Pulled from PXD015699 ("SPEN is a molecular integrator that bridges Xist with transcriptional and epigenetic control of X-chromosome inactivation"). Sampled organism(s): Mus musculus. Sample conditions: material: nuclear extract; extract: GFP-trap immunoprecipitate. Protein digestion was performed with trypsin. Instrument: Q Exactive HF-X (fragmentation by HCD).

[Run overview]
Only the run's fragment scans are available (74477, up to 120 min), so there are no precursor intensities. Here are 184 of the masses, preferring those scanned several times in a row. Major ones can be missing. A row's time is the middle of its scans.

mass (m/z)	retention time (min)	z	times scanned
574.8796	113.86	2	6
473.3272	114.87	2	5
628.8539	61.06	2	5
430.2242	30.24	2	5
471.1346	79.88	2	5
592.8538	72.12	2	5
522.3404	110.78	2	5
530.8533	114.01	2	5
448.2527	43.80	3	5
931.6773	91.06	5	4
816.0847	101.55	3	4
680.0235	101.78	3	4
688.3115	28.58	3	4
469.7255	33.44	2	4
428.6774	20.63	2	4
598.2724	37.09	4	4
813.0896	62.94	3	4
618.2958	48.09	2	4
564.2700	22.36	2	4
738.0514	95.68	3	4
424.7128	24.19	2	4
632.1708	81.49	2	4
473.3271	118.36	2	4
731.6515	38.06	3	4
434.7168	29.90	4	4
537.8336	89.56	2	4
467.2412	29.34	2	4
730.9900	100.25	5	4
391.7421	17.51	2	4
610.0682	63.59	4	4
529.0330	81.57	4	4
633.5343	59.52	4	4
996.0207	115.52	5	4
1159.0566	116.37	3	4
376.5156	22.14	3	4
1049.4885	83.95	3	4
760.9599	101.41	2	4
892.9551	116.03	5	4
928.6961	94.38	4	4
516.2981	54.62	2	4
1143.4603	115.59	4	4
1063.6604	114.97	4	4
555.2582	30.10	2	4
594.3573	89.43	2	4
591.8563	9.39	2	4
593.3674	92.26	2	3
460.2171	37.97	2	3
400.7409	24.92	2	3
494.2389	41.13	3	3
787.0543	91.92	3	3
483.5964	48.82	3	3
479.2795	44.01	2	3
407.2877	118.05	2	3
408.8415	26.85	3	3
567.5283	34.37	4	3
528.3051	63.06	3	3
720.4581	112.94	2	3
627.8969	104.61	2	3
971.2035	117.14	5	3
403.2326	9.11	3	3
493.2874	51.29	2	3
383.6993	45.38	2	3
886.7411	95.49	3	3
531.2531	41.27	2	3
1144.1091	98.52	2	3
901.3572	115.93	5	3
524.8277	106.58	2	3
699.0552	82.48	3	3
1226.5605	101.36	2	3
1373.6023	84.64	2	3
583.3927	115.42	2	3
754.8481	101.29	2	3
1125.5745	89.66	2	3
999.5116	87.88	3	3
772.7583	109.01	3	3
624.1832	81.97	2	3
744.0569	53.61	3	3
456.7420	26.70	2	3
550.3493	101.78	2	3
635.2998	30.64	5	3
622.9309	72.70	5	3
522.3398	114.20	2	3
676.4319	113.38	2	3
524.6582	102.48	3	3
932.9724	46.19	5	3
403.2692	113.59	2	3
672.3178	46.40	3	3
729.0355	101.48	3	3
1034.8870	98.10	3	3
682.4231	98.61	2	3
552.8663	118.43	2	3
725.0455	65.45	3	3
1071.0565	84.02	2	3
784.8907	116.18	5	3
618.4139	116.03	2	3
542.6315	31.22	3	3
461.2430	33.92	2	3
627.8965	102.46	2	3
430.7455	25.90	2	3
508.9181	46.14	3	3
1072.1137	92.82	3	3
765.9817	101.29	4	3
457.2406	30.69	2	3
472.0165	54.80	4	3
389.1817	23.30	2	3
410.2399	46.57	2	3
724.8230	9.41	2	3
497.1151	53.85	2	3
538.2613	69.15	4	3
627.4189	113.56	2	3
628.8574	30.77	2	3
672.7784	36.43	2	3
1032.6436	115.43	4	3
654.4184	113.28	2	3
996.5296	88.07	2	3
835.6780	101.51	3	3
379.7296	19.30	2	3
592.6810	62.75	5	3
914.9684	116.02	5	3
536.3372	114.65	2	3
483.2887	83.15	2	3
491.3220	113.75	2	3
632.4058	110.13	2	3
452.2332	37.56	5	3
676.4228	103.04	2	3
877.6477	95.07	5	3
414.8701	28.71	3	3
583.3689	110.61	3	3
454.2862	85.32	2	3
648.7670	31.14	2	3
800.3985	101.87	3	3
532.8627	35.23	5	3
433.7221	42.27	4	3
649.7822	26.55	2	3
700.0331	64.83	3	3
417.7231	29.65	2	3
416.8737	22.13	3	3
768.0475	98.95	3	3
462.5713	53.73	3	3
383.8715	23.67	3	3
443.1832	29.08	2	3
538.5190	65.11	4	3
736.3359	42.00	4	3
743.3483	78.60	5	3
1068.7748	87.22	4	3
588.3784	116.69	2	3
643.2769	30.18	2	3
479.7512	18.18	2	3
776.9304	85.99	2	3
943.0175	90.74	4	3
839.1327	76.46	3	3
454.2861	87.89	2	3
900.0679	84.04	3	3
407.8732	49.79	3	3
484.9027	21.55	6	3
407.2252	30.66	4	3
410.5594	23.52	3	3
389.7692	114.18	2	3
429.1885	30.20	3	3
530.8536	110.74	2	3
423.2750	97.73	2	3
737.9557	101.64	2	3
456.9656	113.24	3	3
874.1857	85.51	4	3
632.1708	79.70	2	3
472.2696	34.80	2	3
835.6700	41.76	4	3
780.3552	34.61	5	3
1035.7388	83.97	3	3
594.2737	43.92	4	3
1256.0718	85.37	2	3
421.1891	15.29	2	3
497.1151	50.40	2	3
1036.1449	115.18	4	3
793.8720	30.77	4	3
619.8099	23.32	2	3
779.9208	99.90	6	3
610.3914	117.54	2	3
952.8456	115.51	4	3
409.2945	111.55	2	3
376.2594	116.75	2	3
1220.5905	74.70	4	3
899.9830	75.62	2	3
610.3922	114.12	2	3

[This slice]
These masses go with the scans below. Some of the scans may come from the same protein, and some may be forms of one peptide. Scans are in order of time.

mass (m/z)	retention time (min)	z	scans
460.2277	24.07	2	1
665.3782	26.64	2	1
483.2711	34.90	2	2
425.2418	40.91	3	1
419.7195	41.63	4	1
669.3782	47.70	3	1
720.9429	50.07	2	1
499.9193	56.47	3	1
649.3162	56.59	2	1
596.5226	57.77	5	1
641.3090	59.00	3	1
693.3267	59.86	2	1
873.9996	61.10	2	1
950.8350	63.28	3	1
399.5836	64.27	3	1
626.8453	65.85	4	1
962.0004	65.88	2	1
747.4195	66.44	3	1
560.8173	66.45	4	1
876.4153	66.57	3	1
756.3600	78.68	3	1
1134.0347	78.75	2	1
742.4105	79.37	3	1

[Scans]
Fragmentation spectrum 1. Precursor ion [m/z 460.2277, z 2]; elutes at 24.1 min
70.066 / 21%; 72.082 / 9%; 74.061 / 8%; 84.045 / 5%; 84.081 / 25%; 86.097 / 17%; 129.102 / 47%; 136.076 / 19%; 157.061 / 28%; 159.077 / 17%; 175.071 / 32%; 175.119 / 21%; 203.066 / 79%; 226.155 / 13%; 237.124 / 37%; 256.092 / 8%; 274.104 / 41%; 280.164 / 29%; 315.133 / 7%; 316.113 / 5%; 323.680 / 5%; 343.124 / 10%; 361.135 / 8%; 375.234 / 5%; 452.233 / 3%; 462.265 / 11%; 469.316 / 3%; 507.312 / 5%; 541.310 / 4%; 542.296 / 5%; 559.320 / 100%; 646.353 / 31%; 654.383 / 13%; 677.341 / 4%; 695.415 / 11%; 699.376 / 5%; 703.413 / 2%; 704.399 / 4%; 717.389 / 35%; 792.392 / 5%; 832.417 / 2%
Ion assignments: 70.066 [imm P], 86.097 [imm L/I], 159.077 [internal AS], 175.071 [a2], 175.119 [y1], 203.066 [b2], 256.092 [b3-H2O], 274.104 [b3], 280.164 [y5 2+], 323.680 [y6 2+], 343.124 [b4-H2O], 361.135 [b4], 375.234 [y3], 462.265 [y4], 541.310 [y5-H2O], 542.296 [y5-NH3], 559.320 [y5], 646.353 [y6], 699.376 [y7-H2O], 717.389 [y7], 832.417 [y8]
Best candidate: SDASPSSIR
Confidence: 0.99
Runners-up: nothing close
From: DNA replication licensing factor MCM5 (Mcm5, P49718)

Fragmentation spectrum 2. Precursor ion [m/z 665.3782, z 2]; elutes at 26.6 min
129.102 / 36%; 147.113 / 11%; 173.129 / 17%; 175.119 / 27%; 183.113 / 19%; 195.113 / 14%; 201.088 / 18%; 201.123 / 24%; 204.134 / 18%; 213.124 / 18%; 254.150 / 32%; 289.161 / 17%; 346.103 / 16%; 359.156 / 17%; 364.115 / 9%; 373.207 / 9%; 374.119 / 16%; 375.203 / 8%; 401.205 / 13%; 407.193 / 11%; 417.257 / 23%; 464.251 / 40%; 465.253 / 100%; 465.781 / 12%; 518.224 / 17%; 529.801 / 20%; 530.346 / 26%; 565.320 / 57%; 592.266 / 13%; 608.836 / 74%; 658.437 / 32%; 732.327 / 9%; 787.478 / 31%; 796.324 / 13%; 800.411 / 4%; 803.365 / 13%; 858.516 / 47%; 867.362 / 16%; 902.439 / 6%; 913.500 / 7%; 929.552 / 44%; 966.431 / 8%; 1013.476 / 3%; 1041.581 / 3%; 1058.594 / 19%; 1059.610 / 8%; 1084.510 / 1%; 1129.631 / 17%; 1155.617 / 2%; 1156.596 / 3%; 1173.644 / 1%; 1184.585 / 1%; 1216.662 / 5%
Ion assignments: 173.129 [a2], 175.119 [y1], 183.113 [b2-H2O], 201.088 [internal AE], 201.123 [b2], 254.150 [b3-H2O], 289.161 [y2], 359.156 [internal SAEA], 373.207 [a4], 401.205 [b4], 417.257 [y3], 529.801 [y9 2+], 530.346 [y4], 565.320 [y10 2+], 608.836 [y11 2+], 658.437 [y5], 787.478 [y6], 800.411 [b8], 858.516 [y7], 913.500 [b9], 929.552 [y8], 1058.594 [y9], 1129.631 [y10], 1216.662 [y11]
Best candidate: LSAEAAEKLKNR
Confidence: 0.99
Runners-up: nothing close
From: DNA replication licensing factor MCM5 (Mcm5, P49718)

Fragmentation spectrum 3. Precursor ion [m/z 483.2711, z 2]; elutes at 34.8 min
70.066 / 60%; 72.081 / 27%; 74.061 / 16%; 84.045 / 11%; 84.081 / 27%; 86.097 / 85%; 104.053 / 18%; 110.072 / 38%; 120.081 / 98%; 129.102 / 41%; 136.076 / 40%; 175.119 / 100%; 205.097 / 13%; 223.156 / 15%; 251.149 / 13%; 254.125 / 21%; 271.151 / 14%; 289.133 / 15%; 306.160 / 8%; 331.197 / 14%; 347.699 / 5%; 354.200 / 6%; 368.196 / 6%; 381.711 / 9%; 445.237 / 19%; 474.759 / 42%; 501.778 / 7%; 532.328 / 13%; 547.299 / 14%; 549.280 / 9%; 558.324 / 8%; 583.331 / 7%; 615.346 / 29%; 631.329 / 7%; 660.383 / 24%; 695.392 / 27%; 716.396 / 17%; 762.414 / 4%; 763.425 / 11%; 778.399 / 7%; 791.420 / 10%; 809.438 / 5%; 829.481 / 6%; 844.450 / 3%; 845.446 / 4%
Ion assignments: 86.097 [imm L/I], 104.053 [imm M], 136.076 [imm Y], 175.119 [y1], 254.125 [b2-NH3], 271.151 [b2], 289.133 [y2-NH3], 306.160 [y2], 474.759 [p-NH3 2+], 532.328 [y4], 547.299 [b4], 660.383 [b5], 695.392 [y5], 763.425 [a6], 791.420 [b6]
Best candidate: NRYIIMR
Confidence: 0.99
Runners-up: nothing close
From: DNA replication licensing factor MCM5 (Mcm5, P49718)

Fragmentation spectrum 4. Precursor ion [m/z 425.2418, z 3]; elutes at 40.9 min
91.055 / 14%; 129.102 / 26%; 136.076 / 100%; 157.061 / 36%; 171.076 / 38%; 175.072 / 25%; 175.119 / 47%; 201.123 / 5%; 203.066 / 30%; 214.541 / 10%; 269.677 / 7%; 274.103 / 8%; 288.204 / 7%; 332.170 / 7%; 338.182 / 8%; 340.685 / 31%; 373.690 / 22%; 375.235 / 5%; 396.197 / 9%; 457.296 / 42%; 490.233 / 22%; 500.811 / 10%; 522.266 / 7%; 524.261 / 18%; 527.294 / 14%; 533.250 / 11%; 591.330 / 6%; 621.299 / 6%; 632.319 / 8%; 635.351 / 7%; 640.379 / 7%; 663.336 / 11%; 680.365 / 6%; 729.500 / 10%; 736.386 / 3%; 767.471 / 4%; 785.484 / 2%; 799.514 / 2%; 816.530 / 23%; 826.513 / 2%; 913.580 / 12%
Compared with scan 1, this peptide measures about 354.26 Da heavier. Recurring here: scan 1's b2 and b3. Moved by the same mass, divided by the ion's charge: that scan's y3 to 729.500 (y6 here), y4 to 816.530 (y7 here), y5 to 913.580 (y8 here), y5 2+ to 457.296 (y8 2+ here), y6 2+ to 500.811 (y9 2+ here).
Ion assignments: 129.102 [y1-H2O], 175.072 [a2], 203.066 [b2], 274.103 [b3], 457.296 [y8 2+], 500.811 [y9 2+], 729.500 [y6], 816.530 [y7], 913.580 [y8]
Best candidate: SDASPSSIRILK
Confidence: 0.90
Runners-up: nothing close
From: DNA replication licensing factor MCM5 (Mcm5, P49718)

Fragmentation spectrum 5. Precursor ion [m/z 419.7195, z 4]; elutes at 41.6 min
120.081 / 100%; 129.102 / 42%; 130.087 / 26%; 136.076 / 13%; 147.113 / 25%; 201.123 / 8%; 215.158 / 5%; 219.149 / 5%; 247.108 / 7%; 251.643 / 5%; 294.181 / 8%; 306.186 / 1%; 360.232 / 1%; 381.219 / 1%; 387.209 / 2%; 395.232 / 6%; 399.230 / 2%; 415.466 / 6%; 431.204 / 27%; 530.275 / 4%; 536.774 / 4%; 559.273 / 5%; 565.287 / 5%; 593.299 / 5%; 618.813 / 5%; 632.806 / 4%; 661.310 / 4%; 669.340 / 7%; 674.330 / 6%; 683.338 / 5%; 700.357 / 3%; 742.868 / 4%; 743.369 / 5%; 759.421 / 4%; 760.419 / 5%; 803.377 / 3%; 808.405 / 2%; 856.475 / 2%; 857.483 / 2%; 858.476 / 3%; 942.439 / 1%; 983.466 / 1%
Ion assignments: 120.081 [imm F], 129.102 [y1-H2O], 130.087 [y1-NH3], 136.076 [imm Y], 147.113 [y1], 294.181 [y2], 395.232 [y3], 415.466 [p-NH3 4+], 431.204 [b3-NH3], 530.275 [b4-NH3], 536.774 [y9 2+], 559.273 [b10-NH3 2+], 565.287 [y10 2+], 632.806 [b11-NH3 2+], 683.338 [y6-NH3], 700.357 [y6], 803.377 [b7-NH3], 856.475 [y7]
Best candidate: QYRVGTDRTGFTFK
Confidence: 0.99
Runners-up: nothing close
From: DNA replication licensing factor MCM5 (Mcm5, P49718)

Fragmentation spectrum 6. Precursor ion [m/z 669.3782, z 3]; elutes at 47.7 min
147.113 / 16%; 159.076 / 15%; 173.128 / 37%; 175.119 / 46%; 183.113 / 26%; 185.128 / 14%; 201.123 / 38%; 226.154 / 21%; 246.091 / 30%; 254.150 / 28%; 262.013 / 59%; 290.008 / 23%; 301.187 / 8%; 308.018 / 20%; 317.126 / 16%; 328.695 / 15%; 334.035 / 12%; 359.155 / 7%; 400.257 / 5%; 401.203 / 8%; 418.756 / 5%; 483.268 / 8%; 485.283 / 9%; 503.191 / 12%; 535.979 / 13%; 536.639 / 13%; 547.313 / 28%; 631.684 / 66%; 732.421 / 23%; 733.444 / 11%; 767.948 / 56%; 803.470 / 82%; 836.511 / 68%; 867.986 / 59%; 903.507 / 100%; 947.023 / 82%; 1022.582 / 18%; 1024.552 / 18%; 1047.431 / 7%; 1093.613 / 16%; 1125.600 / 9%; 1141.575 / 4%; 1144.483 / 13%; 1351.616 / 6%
Relative to scan 2, this peptide measures about 676.37 Da heavier. Recurring here: that scan's b2, b4 and y1. Shifted by that mass, divided by the ion's charge: that scan's y3 to 1093.613 (y8 here), y9 2+ to 867.986 (y14 2+ here), y10 2+ to 903.507 (y15 2+ here), y11 2+ to 947.023 (y16 2+ here).
Ion assignments: 159.076 [internal SA], 173.128 [a2], 175.119 [y1], 183.113 [b2-H2O], 201.123 [b2], 254.150 [b3-H2O], 359.155 [internal SAEA], 401.203 [b4], 483.268 [y7 2+], 547.313 [y8 2+], 631.684 [y16 3+], 732.421 [y11 2+], 767.948 [y12 2+], 803.470 [y13 2+], 867.986 [y14 2+], 903.507 [y15 2+], 947.023 [y16 2+], 1024.552 [b10-NH3], 1093.613 [y8]
Best candidate: LSAEAAEKLKNRYIIMR
Confidence: 0.99
Runners-up: nothing close
From: DNA replication licensing factor MCM5 (Mcm5, P49718)

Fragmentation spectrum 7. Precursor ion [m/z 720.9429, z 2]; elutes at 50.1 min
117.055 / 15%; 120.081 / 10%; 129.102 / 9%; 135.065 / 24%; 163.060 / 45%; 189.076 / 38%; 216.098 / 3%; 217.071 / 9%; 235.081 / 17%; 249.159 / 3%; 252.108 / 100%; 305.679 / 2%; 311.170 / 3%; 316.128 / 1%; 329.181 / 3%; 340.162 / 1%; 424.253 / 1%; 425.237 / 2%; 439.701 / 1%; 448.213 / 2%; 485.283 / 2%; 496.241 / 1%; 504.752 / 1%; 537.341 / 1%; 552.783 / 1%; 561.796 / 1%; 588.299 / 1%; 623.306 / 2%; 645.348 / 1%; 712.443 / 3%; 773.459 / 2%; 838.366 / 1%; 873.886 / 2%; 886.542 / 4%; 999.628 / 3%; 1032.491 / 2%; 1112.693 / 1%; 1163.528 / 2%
Ion assignments: 129.102 [y1-H2O], 216.098 [b2], 311.170 [b3-H2O], 329.181 [b3], 424.253 [b4-H2O], 425.237 [b4-NH3], 537.341 [b5-H2O], 645.348 [y5], 712.443 [p-NH3 2+], 773.459 [y6], 886.542 [y7], 999.628 [y8], 1112.693 [y9]
Best candidate: QSILILKEQIQK
Confidence: 0.90
Runners-up: nothing close
From: Cleavage stimulation factor subunit 2 tau variant (Cstf2t, Q8C7E9) (or a close relative)

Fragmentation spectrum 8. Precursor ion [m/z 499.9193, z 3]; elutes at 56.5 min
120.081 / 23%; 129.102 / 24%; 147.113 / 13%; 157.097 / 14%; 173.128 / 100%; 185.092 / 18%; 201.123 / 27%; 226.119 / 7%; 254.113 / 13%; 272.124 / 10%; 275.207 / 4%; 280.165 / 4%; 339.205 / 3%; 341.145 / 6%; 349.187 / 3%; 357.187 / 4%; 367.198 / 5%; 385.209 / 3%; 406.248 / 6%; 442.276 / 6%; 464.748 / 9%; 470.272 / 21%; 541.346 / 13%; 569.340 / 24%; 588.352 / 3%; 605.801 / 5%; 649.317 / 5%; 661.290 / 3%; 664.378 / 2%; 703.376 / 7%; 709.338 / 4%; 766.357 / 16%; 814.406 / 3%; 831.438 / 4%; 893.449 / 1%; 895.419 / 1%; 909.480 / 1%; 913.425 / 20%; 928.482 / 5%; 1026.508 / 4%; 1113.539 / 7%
Ion assignments: 120.081 [imm F], 129.102 [y1-H2O], 147.113 [y1], 157.097 [internal SP-CO], 173.128 [a2], 185.092 [internal SP], 201.123 [b2], 254.113 [internal SPS-H2O], 272.124 [internal SPS], 275.207 [y2], 367.198 [b4-H2O], 385.209 [b4], 406.248 [y3], 605.801 [y11 2+], 649.317 [y12 2+], 709.338 [y6], 766.357 [y7], 895.419 [y8-H2O], 913.425 [y8], 1026.508 [y9], 1113.539 [y10]
Best candidate: SISPSIFGGMDMKK
Confidence: 0.99
Runners-up: nothing close
From: DNA replication licensing factor MCM5 (Mcm5, P49718)
Probably mixed in: ARELVPQDLWAAK [z=3] - 357.187 [b3], 470.272 [b4], 569.340 [b5], 588.352 [y5], 703.376 [y6], 831.438 [y7], 909.480 [b8], 928.482 [y8]

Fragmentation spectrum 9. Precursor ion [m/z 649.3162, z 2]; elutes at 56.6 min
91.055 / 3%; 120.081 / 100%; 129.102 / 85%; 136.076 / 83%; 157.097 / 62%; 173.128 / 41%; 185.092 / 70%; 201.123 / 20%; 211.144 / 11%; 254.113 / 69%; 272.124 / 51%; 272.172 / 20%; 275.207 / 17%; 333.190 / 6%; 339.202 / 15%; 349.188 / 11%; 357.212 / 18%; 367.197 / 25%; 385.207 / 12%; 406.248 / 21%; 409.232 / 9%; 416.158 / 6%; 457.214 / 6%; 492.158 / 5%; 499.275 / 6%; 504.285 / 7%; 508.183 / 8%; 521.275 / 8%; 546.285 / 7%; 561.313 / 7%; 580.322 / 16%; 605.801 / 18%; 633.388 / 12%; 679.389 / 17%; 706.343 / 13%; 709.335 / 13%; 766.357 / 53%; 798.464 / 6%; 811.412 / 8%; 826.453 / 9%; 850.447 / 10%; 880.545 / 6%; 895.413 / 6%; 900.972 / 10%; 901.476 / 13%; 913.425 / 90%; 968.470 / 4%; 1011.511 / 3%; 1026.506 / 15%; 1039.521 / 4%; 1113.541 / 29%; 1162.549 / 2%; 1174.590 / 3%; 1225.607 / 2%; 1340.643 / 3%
Relative to scan 8, the neutral mass is about 200.12 Da lighter. Recurring here: scan 8's y2, y3, y6, y7, y8, y9, y10 and y11 2+. Moved by the same mass: that scan's b4 to 185.092 (b2 here).
Ion assignments: 120.081 [imm F], 129.102 [y1-H2O], 157.097 [a2], 173.128 [internal SI-CO], 185.092 [b2], 201.123 [internal SI], 254.113 [b3-H2O], 272.124 [b3], 275.207 [y2], 357.212 [a4], 367.197 [b4-H2O], 385.207 [b4], 406.248 [y3], 457.214 [y8 2+], 521.275 [y4], 605.801 [y11 2+], 709.335 [y6], 766.357 [y7], 895.413 [y8-H2O], 913.425 [y8], 1026.506 [y9], 1113.541 [y10]
Best candidate: SPSIFGGMDMKK
Confidence: 0.99
Runners-up: nothing close
From: DNA replication licensing factor MCM5 (Mcm5, P49718)

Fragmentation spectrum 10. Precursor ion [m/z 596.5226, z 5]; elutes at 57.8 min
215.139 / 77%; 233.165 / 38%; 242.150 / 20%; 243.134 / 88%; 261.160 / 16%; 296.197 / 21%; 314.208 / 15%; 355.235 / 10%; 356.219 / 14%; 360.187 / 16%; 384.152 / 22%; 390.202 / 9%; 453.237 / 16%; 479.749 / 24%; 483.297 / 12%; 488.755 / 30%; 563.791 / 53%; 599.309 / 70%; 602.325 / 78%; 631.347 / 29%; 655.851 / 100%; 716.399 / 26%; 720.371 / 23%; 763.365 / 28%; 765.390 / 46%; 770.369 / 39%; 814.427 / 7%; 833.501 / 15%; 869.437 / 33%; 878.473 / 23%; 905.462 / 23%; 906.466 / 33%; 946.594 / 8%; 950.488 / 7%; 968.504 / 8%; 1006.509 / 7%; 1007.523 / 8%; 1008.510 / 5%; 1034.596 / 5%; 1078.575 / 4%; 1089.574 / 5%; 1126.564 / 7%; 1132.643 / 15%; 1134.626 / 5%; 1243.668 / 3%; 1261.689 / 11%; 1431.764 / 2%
Ion assignments: 360.187 [b6 2+], 453.237 [b8 2+], 479.749 [b9-H2O 2+], 488.755 [b9 2+], 631.347 [y11 2+], 716.399 [y13 2+], 765.390 [b14-H2O 2+], 833.501 [y7], 905.462 [b8], 946.594 [y8], 1008.510 [b19-NH3 2+], 1089.574 [b10], 1132.643 [y10], 1243.668 [y11-H2O], 1261.689 [y11]
Best candidate: HVMTLHVSALTQTQAVEGEIDLAKMKK
Confidence: 0.90
Runners-up: nothing close
From: DNA replication licensing factor MCM5 (Mcm5, P49718)

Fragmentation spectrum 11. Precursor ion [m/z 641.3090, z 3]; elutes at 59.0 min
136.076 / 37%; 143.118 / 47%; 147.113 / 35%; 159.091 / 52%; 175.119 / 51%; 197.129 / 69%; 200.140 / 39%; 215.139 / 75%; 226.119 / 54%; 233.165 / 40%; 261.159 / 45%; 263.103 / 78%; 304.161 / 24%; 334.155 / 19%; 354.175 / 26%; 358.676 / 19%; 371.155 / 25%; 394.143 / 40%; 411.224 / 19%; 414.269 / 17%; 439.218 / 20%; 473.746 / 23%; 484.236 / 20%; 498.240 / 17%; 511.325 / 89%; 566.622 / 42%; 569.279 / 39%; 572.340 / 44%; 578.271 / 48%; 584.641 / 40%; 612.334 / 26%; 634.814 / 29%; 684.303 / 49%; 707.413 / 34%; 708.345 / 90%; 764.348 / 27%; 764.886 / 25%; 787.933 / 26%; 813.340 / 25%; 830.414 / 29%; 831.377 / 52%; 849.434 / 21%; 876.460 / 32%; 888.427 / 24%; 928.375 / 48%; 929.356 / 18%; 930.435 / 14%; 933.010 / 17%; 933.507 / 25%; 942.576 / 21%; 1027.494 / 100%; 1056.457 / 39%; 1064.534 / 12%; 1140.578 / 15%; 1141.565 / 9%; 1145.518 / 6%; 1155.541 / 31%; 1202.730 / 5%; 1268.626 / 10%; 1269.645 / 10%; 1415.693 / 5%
Ion assignments: 175.119 [y1], 263.103 [b2], 304.161 [y2], 394.143 [b3], 578.271 [y9 2+], 634.814 [y10 2+], 684.303 [y5], 708.345 [y11 2+], 764.886 [y12 2+], 813.340 [y6], 830.414 [y13 2+], 928.375 [y7], 1056.457 [y8], 1155.541 [y9], 1268.626 [y10], 1415.693 [y11]
Best candidate: FDMIFIVKDEHNEER
Confidence: 0.99
Runners-up: nothing close
From: DNA replication licensing factor MCM5 (Mcm5, P49718)
Probably mixed in: AVPGTDLKIPVFDAGHER [z=3] - 498.240 [y4], 569.279 [y5], 831.377 [y7], 1027.494 [y9], 1140.578 [y10]

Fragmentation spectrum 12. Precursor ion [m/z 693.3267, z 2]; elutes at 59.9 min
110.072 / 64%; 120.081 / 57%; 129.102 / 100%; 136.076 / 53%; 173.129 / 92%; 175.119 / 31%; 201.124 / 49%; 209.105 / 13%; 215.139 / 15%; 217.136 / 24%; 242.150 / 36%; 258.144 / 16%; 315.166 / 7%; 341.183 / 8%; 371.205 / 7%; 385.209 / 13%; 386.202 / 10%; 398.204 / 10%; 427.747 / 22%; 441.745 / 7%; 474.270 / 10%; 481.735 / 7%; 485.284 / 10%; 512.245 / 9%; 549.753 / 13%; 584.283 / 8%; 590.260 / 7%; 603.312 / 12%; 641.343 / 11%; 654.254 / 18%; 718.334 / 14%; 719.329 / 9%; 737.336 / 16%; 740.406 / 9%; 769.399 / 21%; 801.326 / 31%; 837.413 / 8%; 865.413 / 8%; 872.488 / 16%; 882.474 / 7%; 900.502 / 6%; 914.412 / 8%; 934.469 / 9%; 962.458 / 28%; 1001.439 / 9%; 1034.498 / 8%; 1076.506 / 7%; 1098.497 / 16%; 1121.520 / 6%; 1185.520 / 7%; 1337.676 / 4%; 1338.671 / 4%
Relative to scan 8, this peptide measures about 112.10 Da lighter. Recurring here: that scan's b2 and b4. Moved by the same mass, divided by the ion's charge: scan 8's y7 to 654.254 (y6 here), y8 to 801.326 (y7 here), y9 to 914.412 (y8 here), y10 to 1001.439 (y9 here), y11 2+ to 549.753 (y10 2+ here).
Ion assignments: 120.081 [imm F], 129.102 [y1-H2O], 173.129 [a2], 201.124 [b2], 385.209 [b4], 549.753 [y10 2+], 590.260 [y6-CH4SO], 654.254 [y6], 801.326 [y7], 914.412 [y8], 1001.439 [y9], 1034.498 [y10-CH4SO], 1098.497 [y10], 1185.520 [y11]
Best candidate: SISPSIFGGMDM[Oxidation]K
Confidence: 0.65
Runners-up: SISPSIFGGM[Oxidation]DMK, 0.35
From: DNA replication licensing factor MCM5 (Mcm5, P49718)
Probably mixed in: LQFKDHIVLTVGPDKNPFDEAQQK [z=4] - 242.150 [b2], 474.270 [y4], 603.312 [y5], 718.334 [y6], 769.399 [b6], 962.458 [y8], 1076.506 [y9]

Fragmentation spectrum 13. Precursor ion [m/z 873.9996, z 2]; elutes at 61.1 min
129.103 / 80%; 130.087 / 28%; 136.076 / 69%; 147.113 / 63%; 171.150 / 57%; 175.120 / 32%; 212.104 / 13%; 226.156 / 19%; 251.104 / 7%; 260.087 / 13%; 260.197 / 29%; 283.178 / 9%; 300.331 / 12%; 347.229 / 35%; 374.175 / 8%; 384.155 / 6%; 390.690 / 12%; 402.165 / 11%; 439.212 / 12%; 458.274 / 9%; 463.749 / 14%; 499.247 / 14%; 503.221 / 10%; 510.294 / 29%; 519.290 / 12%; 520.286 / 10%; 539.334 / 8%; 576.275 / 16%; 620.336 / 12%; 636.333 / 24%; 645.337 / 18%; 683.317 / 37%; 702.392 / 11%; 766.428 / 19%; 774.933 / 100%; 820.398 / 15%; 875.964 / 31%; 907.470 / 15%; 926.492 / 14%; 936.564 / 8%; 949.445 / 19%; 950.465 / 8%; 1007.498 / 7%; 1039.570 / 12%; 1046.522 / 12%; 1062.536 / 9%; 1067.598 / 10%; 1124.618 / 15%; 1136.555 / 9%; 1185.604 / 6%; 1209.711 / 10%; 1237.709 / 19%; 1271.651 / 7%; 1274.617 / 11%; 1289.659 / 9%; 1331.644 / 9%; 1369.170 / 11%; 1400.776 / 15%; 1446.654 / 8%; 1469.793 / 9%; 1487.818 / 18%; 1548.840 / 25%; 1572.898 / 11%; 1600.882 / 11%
Ion assignments: 129.103 [y1-H2O], 130.087 [y1-NH3], 136.076 [imm Y], 147.113 [y1], 171.150 [a2], 251.104 [internal YS], 260.197 [y2], 347.229 [y3], 510.294 [y4], 766.428 [y14-NH3 2+], 774.933 [y14 2+], 936.564 [b9], 1067.598 [b10], 1124.618 [b11], 1209.711 [a12], 1237.709 [b12], 1400.776 [b13], 1469.793 [b14-H2O], 1487.818 [b14], 1572.898 [a15], 1600.882 [b15]
Best candidate: VVPGNRVTIMGIYSIK
Confidence: 0.99
Runners-up: nothing close
From: DNA replication licensing factor MCM5 (Mcm5, P49718)

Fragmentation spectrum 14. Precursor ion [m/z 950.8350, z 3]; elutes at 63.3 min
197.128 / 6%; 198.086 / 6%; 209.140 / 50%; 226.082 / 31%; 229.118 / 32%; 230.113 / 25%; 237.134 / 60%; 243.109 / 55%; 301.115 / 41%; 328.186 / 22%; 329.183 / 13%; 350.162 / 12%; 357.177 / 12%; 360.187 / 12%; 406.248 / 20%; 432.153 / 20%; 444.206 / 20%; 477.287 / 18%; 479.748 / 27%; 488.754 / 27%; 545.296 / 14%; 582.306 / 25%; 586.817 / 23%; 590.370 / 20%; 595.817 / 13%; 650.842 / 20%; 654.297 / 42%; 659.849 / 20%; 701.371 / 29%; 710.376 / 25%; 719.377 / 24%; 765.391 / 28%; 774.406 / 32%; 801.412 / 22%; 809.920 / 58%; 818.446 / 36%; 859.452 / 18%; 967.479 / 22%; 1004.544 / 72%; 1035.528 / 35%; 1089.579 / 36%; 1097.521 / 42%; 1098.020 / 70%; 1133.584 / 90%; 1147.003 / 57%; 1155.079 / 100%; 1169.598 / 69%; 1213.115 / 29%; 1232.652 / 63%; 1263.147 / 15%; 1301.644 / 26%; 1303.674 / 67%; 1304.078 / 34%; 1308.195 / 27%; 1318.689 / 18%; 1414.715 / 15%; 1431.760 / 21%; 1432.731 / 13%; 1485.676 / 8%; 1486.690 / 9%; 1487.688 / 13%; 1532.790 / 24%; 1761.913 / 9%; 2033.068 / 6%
Relative to scan 10, this peptide measures about 128.09 Da lighter. The peaks in common include that scan's b6 2+, b9 2+ and b10. Moved by the same mass: that scan's y10 to 1004.544 (y9 here), y11 to 1133.584 (y10 here).
Ion assignments: 209.140 [a2], 229.118 [internal VE], 230.113 [internal TQ], 237.134 [b2], 350.162 [b3-H2O], 357.177 [internal AVEG], 360.187 [b6 2+], 406.248 [y3], 477.287 [y4], 479.748 [b9-H2O 2+], 488.754 [b9 2+], 545.296 [b10 2+], 582.306 [b5], 586.817 [b11-H2O 2+], 590.370 [y5], 595.817 [b11 2+], 650.842 [b12-H2O 2+], 659.849 [b12 2+], 701.371 [b13-H2O 2+], 710.376 [b13 2+], 719.377 [b6], 765.391 [b14-H2O 2+], 774.406 [b14 2+], 801.412 [b15-NH3 2+], 809.920 [b15 2+], 818.446 [b7], 859.452 [b16 2+], 1004.544 [y9], 1089.579 [b10], 1133.584 [y10], 1232.652 [y11], 1301.644 [b12-NH3], 1303.674 [y12], 1318.689 [b12], 1414.715 [y13-NH3], 1431.760 [y13], 1532.790 [y14], 1761.913 [y16], 2033.068 [y19]
Best candidate: HVMTLHVSALTQTQAVEGEIDLAKMK
Confidence: 0.99
Runners-up: nothing close
From: DNA replication licensing factor MCM5 (Mcm5, P49718)

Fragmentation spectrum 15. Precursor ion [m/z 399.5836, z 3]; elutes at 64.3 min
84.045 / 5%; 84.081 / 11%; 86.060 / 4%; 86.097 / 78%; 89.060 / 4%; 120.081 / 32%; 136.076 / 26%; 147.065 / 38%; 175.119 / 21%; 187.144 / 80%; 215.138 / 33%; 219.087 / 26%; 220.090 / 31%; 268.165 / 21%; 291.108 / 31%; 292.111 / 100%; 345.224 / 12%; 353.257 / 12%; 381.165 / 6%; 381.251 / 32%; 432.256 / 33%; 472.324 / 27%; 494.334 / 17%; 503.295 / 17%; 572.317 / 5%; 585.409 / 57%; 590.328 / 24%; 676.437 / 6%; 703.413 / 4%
Ion assignments: 86.097 [imm L/I], 175.119 [y1], 268.165 [b3], 345.224 [y3], 353.257 [a4], 381.251 [b4], 432.256 [y4], 494.334 [b5], 503.295 [y5], 572.317 [y6-H2O], 590.328 [y6], 676.437 [b7-H2O], 703.413 [y7]
Best candidate: IPGIIISASAVR
Confidence: 0.99
Runners-up: nothing close
From: DNA replication licensing factor MCM5 (Mcm5, P49718)

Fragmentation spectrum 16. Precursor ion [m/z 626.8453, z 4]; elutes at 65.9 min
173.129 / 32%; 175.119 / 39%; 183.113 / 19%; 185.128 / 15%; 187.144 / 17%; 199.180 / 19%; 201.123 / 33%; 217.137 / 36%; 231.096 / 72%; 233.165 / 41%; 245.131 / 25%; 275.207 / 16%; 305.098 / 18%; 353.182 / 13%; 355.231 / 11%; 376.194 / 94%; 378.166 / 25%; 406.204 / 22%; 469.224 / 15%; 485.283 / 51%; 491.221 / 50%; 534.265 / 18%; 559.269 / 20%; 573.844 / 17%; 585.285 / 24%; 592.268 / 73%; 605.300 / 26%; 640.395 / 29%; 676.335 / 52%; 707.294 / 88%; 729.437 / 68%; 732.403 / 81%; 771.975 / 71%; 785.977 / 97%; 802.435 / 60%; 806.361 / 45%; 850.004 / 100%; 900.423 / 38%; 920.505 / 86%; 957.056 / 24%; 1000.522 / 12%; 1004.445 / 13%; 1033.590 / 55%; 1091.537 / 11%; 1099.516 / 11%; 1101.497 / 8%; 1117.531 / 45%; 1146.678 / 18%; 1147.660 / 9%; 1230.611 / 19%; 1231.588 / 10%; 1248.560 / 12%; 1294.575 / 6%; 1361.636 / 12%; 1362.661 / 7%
Ion assignments: 175.119 [y1], 376.194 [y4], 491.221 [y5], 592.268 [y6], 707.294 [y7], 729.437 [b14 2+], 785.977 [b15 2+], 802.435 [y23 3+], 806.361 [y8], 850.004 [b16 2+], 957.056 [b18 2+]
Best candidate: VGVGIRSSYIRVLGIQVDTDGSGR
Confidence: 0.90
Runners-up: nothing close
From: DNA replication licensing factor MCM5 (Mcm5, P49718)

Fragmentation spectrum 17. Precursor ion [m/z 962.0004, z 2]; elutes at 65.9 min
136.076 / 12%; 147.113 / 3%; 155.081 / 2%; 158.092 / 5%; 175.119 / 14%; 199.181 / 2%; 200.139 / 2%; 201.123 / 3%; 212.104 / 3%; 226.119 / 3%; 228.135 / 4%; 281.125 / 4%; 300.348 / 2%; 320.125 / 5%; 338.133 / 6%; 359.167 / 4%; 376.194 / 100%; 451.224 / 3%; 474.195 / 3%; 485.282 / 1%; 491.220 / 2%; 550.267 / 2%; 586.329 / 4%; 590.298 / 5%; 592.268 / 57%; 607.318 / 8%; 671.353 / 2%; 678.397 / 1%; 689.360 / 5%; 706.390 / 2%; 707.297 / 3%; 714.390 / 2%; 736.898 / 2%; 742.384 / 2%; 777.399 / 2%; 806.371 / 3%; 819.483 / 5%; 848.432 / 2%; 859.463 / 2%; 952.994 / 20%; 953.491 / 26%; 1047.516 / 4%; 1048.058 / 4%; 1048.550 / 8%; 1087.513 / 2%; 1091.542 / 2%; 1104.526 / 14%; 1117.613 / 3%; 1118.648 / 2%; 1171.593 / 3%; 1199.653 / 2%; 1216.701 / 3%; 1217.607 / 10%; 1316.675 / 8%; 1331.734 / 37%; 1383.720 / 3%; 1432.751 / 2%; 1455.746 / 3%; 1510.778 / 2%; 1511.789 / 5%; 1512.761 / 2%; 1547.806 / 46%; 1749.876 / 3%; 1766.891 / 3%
Against scan 16, this peptide measures about 581.37 Da lighter. Recurring here: scan 16's y1, y4, y5, y6, y7 and y8.
Ion assignments: 136.076 [imm Y], 158.092 [y1-NH3], 175.119 [y1], 200.139 [internal QV-CO], 228.135 [internal QV], 320.125 [b3-H2O], 338.133 [b3], 359.167 [y4-NH3], 376.194 [y4], 451.224 [b4], 474.195 [y5-NH3], 491.220 [y5], 590.298 [b5-NH3], 592.268 [y6], 607.318 [b5], 678.397 [a6], 689.360 [b6-NH3], 706.390 [b6], 707.297 [y7], 736.898 [y14 2+], 806.371 [y8], 819.483 [b7], 859.463 [b8-NH3], 952.994 [p-H2O 2+], 953.491 [p-NH3 2+], 1047.516 [y10], 1087.513 [y11-NH3], 1104.526 [y11], 1216.701 [b11], 1217.607 [y12], 1316.675 [y13], 1331.734 [b12], 1455.746 [y14-NH3], 1547.806 [b14]
Best candidate: SSYIRVLGIQVDTDGSGR
Confidence: 0.99
Runners-up: nothing close
From: DNA replication licensing factor MCM5 (Mcm5, P49718)

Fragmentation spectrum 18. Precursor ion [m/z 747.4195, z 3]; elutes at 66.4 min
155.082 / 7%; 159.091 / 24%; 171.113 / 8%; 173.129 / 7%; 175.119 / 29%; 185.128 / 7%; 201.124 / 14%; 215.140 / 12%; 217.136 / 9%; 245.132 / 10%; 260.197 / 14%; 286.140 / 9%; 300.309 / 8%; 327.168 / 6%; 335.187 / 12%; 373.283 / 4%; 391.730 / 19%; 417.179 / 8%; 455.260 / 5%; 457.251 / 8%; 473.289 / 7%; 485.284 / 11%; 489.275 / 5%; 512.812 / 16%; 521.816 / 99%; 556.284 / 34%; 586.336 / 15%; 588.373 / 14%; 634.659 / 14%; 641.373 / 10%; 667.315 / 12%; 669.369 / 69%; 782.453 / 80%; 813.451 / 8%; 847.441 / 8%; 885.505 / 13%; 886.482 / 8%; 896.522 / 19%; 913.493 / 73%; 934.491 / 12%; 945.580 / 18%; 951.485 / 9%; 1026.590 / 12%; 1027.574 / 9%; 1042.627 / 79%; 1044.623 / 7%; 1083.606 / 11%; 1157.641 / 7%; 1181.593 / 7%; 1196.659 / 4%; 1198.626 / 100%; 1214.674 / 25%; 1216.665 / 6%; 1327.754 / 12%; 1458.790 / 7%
Ion assignments: 155.082 [internal PG], 171.113 [internal LG], 217.136 [internal LM-CO], 245.132 [internal LM], 260.197 [y2], 286.140 [internal GDI], 327.168 [internal PGTA], 335.187 [b6 2+], 373.283 [y3], 391.730 [b7 2+], 417.179 [internal MLGD], 455.260 [internal PGTAK], 457.251 [b8 2+], 473.289 [y9 2+], 512.812 [y10-H2O 2+], 521.816 [y10 2+], 556.284 [b5], 588.373 [y5], 641.373 [a6], 669.369 [b6], 782.453 [b7], 913.493 [b8], 934.491 [b18 2+], 945.580 [y9], 1042.627 [y10], 1083.606 [b10], 1157.641 [y11], 1181.593 [b11-NH3], 1196.659 [y12-H2O], 1198.626 [b11], 1214.674 [y12], 1327.754 [y13], 1458.790 [y14]
Best candidate: RGDINLLMLGDPGTAKSQLLK
Confidence: 0.99
Runners-up: nothing close
From: DNA replication licensing factor MCM5 (Mcm5, P49718)

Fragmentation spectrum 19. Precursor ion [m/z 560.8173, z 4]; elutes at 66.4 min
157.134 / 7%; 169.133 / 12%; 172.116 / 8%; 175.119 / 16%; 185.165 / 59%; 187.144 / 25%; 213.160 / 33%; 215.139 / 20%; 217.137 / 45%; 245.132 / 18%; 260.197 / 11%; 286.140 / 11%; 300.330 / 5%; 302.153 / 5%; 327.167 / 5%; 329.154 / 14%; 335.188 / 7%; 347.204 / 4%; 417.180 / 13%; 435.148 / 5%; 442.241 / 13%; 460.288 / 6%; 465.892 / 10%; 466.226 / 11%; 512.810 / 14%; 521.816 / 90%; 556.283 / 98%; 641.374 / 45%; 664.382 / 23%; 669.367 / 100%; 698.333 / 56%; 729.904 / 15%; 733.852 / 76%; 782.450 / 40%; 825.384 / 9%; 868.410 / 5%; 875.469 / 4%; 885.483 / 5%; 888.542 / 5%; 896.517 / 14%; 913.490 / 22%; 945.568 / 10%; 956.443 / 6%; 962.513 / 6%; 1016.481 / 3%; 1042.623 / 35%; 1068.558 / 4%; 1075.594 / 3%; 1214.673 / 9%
Same neutral mass as scan 18, at another charge and at about the same time. Shared peaks include scan 18's b6 2+, b7, b8, y2, y9, y10, y10 2+ and y12.
Ion assignments: 187.144 [y3 2+], 217.137 [internal LM-CO], 245.132 [internal LM], 260.197 [y2], 286.140 [internal GDI], 302.153 [internal MLG], 327.167 [internal PGTA], 329.154 [b3], 335.188 [b6 2+], 417.180 [internal MLGD], 442.241 [b4], 512.810 [y10-H2O 2+], 521.816 [y10 2+], 556.283 [b5], 641.374 [a6], 664.382 [y13 2+], 669.367 [b6], 729.904 [y14 2+], 782.450 [b7], 888.542 [y8], 913.490 [b8], 945.568 [y9], 1042.623 [y10], 1214.673 [y12]
Best candidate: RGDINLLMLGDPGTAKSQLLK
Confidence: 0.99
Runners-up: nothing close
From: DNA replication licensing factor MCM5 (Mcm5, P49718)

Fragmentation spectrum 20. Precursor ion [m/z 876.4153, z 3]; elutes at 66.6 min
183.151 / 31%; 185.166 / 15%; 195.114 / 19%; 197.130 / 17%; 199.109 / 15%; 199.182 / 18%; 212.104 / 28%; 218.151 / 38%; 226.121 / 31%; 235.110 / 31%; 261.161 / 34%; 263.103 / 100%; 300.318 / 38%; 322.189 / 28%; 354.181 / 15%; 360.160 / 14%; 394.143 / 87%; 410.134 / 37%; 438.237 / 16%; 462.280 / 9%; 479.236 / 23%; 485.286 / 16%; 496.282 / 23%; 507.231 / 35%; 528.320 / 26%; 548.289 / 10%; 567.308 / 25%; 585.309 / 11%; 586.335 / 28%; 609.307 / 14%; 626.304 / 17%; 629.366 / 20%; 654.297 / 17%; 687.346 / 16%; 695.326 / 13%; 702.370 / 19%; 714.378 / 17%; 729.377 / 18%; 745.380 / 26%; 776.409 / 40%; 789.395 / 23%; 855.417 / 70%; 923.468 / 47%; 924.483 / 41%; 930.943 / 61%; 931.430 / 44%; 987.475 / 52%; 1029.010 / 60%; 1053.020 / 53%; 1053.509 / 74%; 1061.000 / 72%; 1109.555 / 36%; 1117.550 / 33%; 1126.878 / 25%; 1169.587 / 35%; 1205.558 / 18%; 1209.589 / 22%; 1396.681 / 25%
Against scan 11, the neutral mass is about 705.32 Da heavier. Recurring here: scan 11's b2 and b3. Moved by the same mass, divided by the ion's charge: that scan's y9 2+ to 930.943 (y15 2+ here), y10 2+ to 987.475 (y16 2+ here), y11 2+ to 1061.000 (y17 2+ here), y12 2+ to 1117.550 (y18 2+ here).
Ion assignments: 218.151 [y2], 235.110 [a2], 263.103 [b2], 360.160 [internal DMI], 394.143 [b3], 462.280 [y4], 479.236 [a4], 507.231 [b4], 609.307 [y5], 626.304 [a5], 654.297 [b5], 695.326 [y11 2+], 930.943 [y15 2+], 987.475 [y16 2+], 1029.010 [y17-CH4SO 2+], 1061.000 [y17 2+], 1109.555 [b9], 1117.550 [y18 2+], 1205.558 [b19 2+]
Best candidate: FDMIFIVKDEHNEERDM[Oxidation]MLAK
Confidence: 0.80
Runners-up: FDMIFIVKDEHNEERDMM[Oxidation]LAK, 0.20
From: DNA replication licensing factor MCM5 (Mcm5, P49718)

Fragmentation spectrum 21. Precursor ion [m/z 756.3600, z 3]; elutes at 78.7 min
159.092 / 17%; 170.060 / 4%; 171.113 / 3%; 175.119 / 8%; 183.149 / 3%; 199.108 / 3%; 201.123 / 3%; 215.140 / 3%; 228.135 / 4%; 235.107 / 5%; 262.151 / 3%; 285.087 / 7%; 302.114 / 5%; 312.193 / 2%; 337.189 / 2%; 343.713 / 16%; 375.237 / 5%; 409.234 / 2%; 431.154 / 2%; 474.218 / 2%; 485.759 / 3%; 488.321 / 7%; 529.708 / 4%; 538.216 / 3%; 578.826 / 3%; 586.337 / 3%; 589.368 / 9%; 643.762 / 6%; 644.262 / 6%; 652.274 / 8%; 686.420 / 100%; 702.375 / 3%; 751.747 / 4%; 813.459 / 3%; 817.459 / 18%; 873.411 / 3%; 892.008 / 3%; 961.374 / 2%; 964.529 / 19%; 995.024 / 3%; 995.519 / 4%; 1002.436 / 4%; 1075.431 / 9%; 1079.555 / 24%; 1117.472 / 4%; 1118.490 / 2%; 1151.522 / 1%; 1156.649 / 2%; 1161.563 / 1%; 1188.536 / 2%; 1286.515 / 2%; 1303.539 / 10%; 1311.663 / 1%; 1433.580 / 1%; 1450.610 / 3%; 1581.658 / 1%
Ion assignments: 159.092 [imm W], 171.113 [internal PT-CO], 175.119 [y1], 199.108 [internal PT], 201.123 [internal LS], 215.140 [internal TI], 228.135 [internal NI], 262.151 [y2], 302.114 [b2], 312.193 [internal PTI], 343.713 [y6 2+], 375.237 [y3], 409.234 [y7 2+], 431.154 [b3], 474.218 [internal DETK], 488.321 [y4], 529.708 [b9-NH3 2+], 538.216 [b9 2+], 589.368 [y5], 643.762 [b11-NH3 2+], 644.262 [b11-NH3 2+ 13C], 652.274 [b11 2+], 686.420 [y6], 817.459 [y7], 964.529 [y8], 1075.431 [b9], 1079.555 [y9], 1286.515 [b11-NH3], 1303.539 [b11], 1433.580 [b12-NH3], 1450.610 [b12], 1581.658 [b13]
Best candidate: WDETKGEDNIDFMPTILSR
Confidence: 0.99
Runners-up: nothing close
From: DNA replication licensing factor MCM5 (Mcm5, P49718)

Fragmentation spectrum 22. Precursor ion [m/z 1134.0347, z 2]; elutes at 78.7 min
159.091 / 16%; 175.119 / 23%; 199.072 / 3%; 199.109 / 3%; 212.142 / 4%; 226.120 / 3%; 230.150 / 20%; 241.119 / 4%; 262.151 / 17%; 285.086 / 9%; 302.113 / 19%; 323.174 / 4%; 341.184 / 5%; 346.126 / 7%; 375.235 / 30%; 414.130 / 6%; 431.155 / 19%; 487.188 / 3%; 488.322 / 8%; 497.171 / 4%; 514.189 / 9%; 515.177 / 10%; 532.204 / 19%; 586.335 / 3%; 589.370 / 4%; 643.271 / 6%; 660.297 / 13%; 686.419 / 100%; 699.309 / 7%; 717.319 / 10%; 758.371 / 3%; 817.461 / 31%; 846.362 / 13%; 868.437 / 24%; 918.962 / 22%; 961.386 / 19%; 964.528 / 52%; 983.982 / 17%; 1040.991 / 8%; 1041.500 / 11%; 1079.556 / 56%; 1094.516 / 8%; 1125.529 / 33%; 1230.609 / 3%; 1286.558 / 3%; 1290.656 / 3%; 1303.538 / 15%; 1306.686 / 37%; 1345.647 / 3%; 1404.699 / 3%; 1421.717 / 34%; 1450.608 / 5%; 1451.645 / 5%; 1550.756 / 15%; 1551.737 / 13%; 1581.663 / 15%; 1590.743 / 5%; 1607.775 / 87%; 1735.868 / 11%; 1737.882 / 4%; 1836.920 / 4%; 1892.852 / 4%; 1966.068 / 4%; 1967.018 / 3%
Same neutral mass as scan 21, at another charge and at about the same time. The peaks in common include that scan's y2, y3, y4, y5, y6, y7, y8 and y9.
Ion assignments: 159.091 [imm W], 175.119 [y1], 199.109 [internal PT], 212.142 [internal TK-H2O], 230.150 [internal TK], 262.151 [y2], 302.113 [b2], 346.126 [internal DET], 375.235 [y3], 431.155 [b3], 488.322 [y4], 514.189 [b4-H2O], 532.204 [b4], 589.370 [y5], 643.271 [b5-NH3], 660.297 [b5], 686.419 [y6], 699.309 [b6-H2O], 717.319 [b6], 817.461 [y7], 846.362 [b7], 868.437 [y15 2+], 918.962 [y16 2+], 961.386 [b8], 964.528 [y8], 1040.991 [y18 2+], 1041.500 [y18 2+ 13C], 1079.556 [y9], 1125.529 [p-NH3 2+], 1303.538 [b11], 1306.686 [y11], 1404.699 [y12-NH3], 1421.717 [y12], 1450.608 [b12], 1550.756 [y13], 1581.663 [b13], 1590.743 [y14-NH3], 1607.775 [y14], 1735.868 [y15], 1836.920 [y16], 1892.852 [b16]
Best candidate: WDETKGEDNIDFMPTILSR
Confidence: 0.99
Runners-up: nothing close
From: DNA replication licensing factor MCM5 (Mcm5, P49718)

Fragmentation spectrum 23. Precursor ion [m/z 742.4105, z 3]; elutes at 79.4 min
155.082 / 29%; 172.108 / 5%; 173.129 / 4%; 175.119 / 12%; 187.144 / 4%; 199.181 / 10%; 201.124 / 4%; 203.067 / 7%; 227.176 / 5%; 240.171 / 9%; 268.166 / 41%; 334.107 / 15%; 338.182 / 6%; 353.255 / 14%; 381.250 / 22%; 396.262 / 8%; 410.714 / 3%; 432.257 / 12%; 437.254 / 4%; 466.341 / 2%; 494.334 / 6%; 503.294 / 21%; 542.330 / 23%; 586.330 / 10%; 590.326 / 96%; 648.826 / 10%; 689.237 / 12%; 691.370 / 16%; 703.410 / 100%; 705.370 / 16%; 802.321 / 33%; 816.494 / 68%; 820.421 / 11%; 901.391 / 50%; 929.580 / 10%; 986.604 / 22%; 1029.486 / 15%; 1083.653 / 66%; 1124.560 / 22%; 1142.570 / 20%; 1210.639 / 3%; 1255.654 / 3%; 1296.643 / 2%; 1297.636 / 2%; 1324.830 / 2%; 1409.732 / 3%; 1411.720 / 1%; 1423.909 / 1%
Relative to scan 15, this peptide measures about 1028.48 Da heavier. Shared peaks include that scan's y1, y4, y5, y6 and y7. Moved by the same mass: scan 15's b3 to 1296.643 (b12 here), b4 to 1409.732 (b13 here).
Ion assignments: 155.082 [internal PG], 173.129 [internal IS-CO], 175.119 [y1], 199.181 [internal II-CO], 201.124 [internal IS], 203.067 [b2], 227.176 [internal II], 268.166 [internal IPG], 334.107 [b3], 338.182 [internal SHL], 381.250 [internal IPGI], 396.262 [internal KIPG], 432.257 [y4], 437.254 [internal SHLV], 494.334 [internal PGIII], 503.294 [y5], 542.330 [y11 2+], 590.326 [y6], 648.826 [b12 2+], 689.237 [b6], 703.410 [y7], 705.370 [b13 2+], 802.321 [b7], 816.494 [y8], 901.391 [b8], 929.580 [y9], 986.604 [y10], 1029.486 [b9], 1083.653 [y11], 1124.560 [b10-H2O], 1142.570 [b10], 1296.643 [b12], 1297.636 [b12 13C], 1324.830 [y13], 1409.732 [b13], 1423.909 [y14]
Best candidate: SDMMSHLVKIPGIIISASAVR
Confidence: 0.99
Runners-up: nothing close
From: DNA replication licensing factor MCM5 (Mcm5, P49718)

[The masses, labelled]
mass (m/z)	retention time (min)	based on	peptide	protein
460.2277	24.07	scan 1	SDASPSSIR	Mcm5
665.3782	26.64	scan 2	LSAEAAEKLKNR	Mcm5
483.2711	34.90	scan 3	NRYIIMR	Mcm5
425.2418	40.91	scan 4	SDASPSSIRILK	Mcm5
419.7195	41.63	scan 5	QYRVGTDRTGFTFK	Mcm5
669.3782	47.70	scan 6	LSAEAAEKLKNRYIIMR	Mcm5
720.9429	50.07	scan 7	QSILILKEQIQK	Cstf2t (or a close relative)
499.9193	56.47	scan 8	SISPSIFGGMDMKK	Mcm5
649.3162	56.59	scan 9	SPSIFGGMDMKK	Mcm5
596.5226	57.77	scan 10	HVMTLHVSALTQTQAVEGEIDLAKMKK	Mcm5
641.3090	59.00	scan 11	FDMIFIVKDEHNEER	Mcm5
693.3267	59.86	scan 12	SISPSIFGGMDM[Oxidation]K (site uncertain)	Mcm5
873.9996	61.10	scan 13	VVPGNRVTIMGIYSIK	Mcm5
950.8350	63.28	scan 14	HVMTLHVSALTQTQAVEGEIDLAKMK	Mcm5
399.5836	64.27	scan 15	IPGIIISASAVR	Mcm5
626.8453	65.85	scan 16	VGVGIRSSYIRVLGIQVDTDGSGR	Mcm5
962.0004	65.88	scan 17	SSYIRVLGIQVDTDGSGR	Mcm5
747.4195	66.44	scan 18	RGDINLLMLGDPGTAKSQLLK	Mcm5
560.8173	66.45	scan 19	RGDINLLMLGDPGTAKSQLLK	Mcm5
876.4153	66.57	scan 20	FDMIFIVKDEHNEERDM[Oxidation]MLAK (site uncertain)	Mcm5
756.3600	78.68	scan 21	WDETKGEDNIDFMPTILSR	Mcm5
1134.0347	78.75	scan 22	WDETKGEDNIDFMPTILSR	Mcm5
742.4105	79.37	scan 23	SDMMSHLVKIPGIIISASAVR	Mcm5

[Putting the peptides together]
- Scans 1, 2, 3, 4, 5, 6, 8, 9, 10, 11, 12, 13, 14, 15, 16, 17, 18, 19, 20, 21, 22 and 23: 20 peptides of DNA replication licensing factor MCM5 (Mcm5, P49718). These scans cover residues 41-54, 130-162, 257-272, 285-308, 338-351, 372-392, 495-561 and 574-590 of its 734 residues.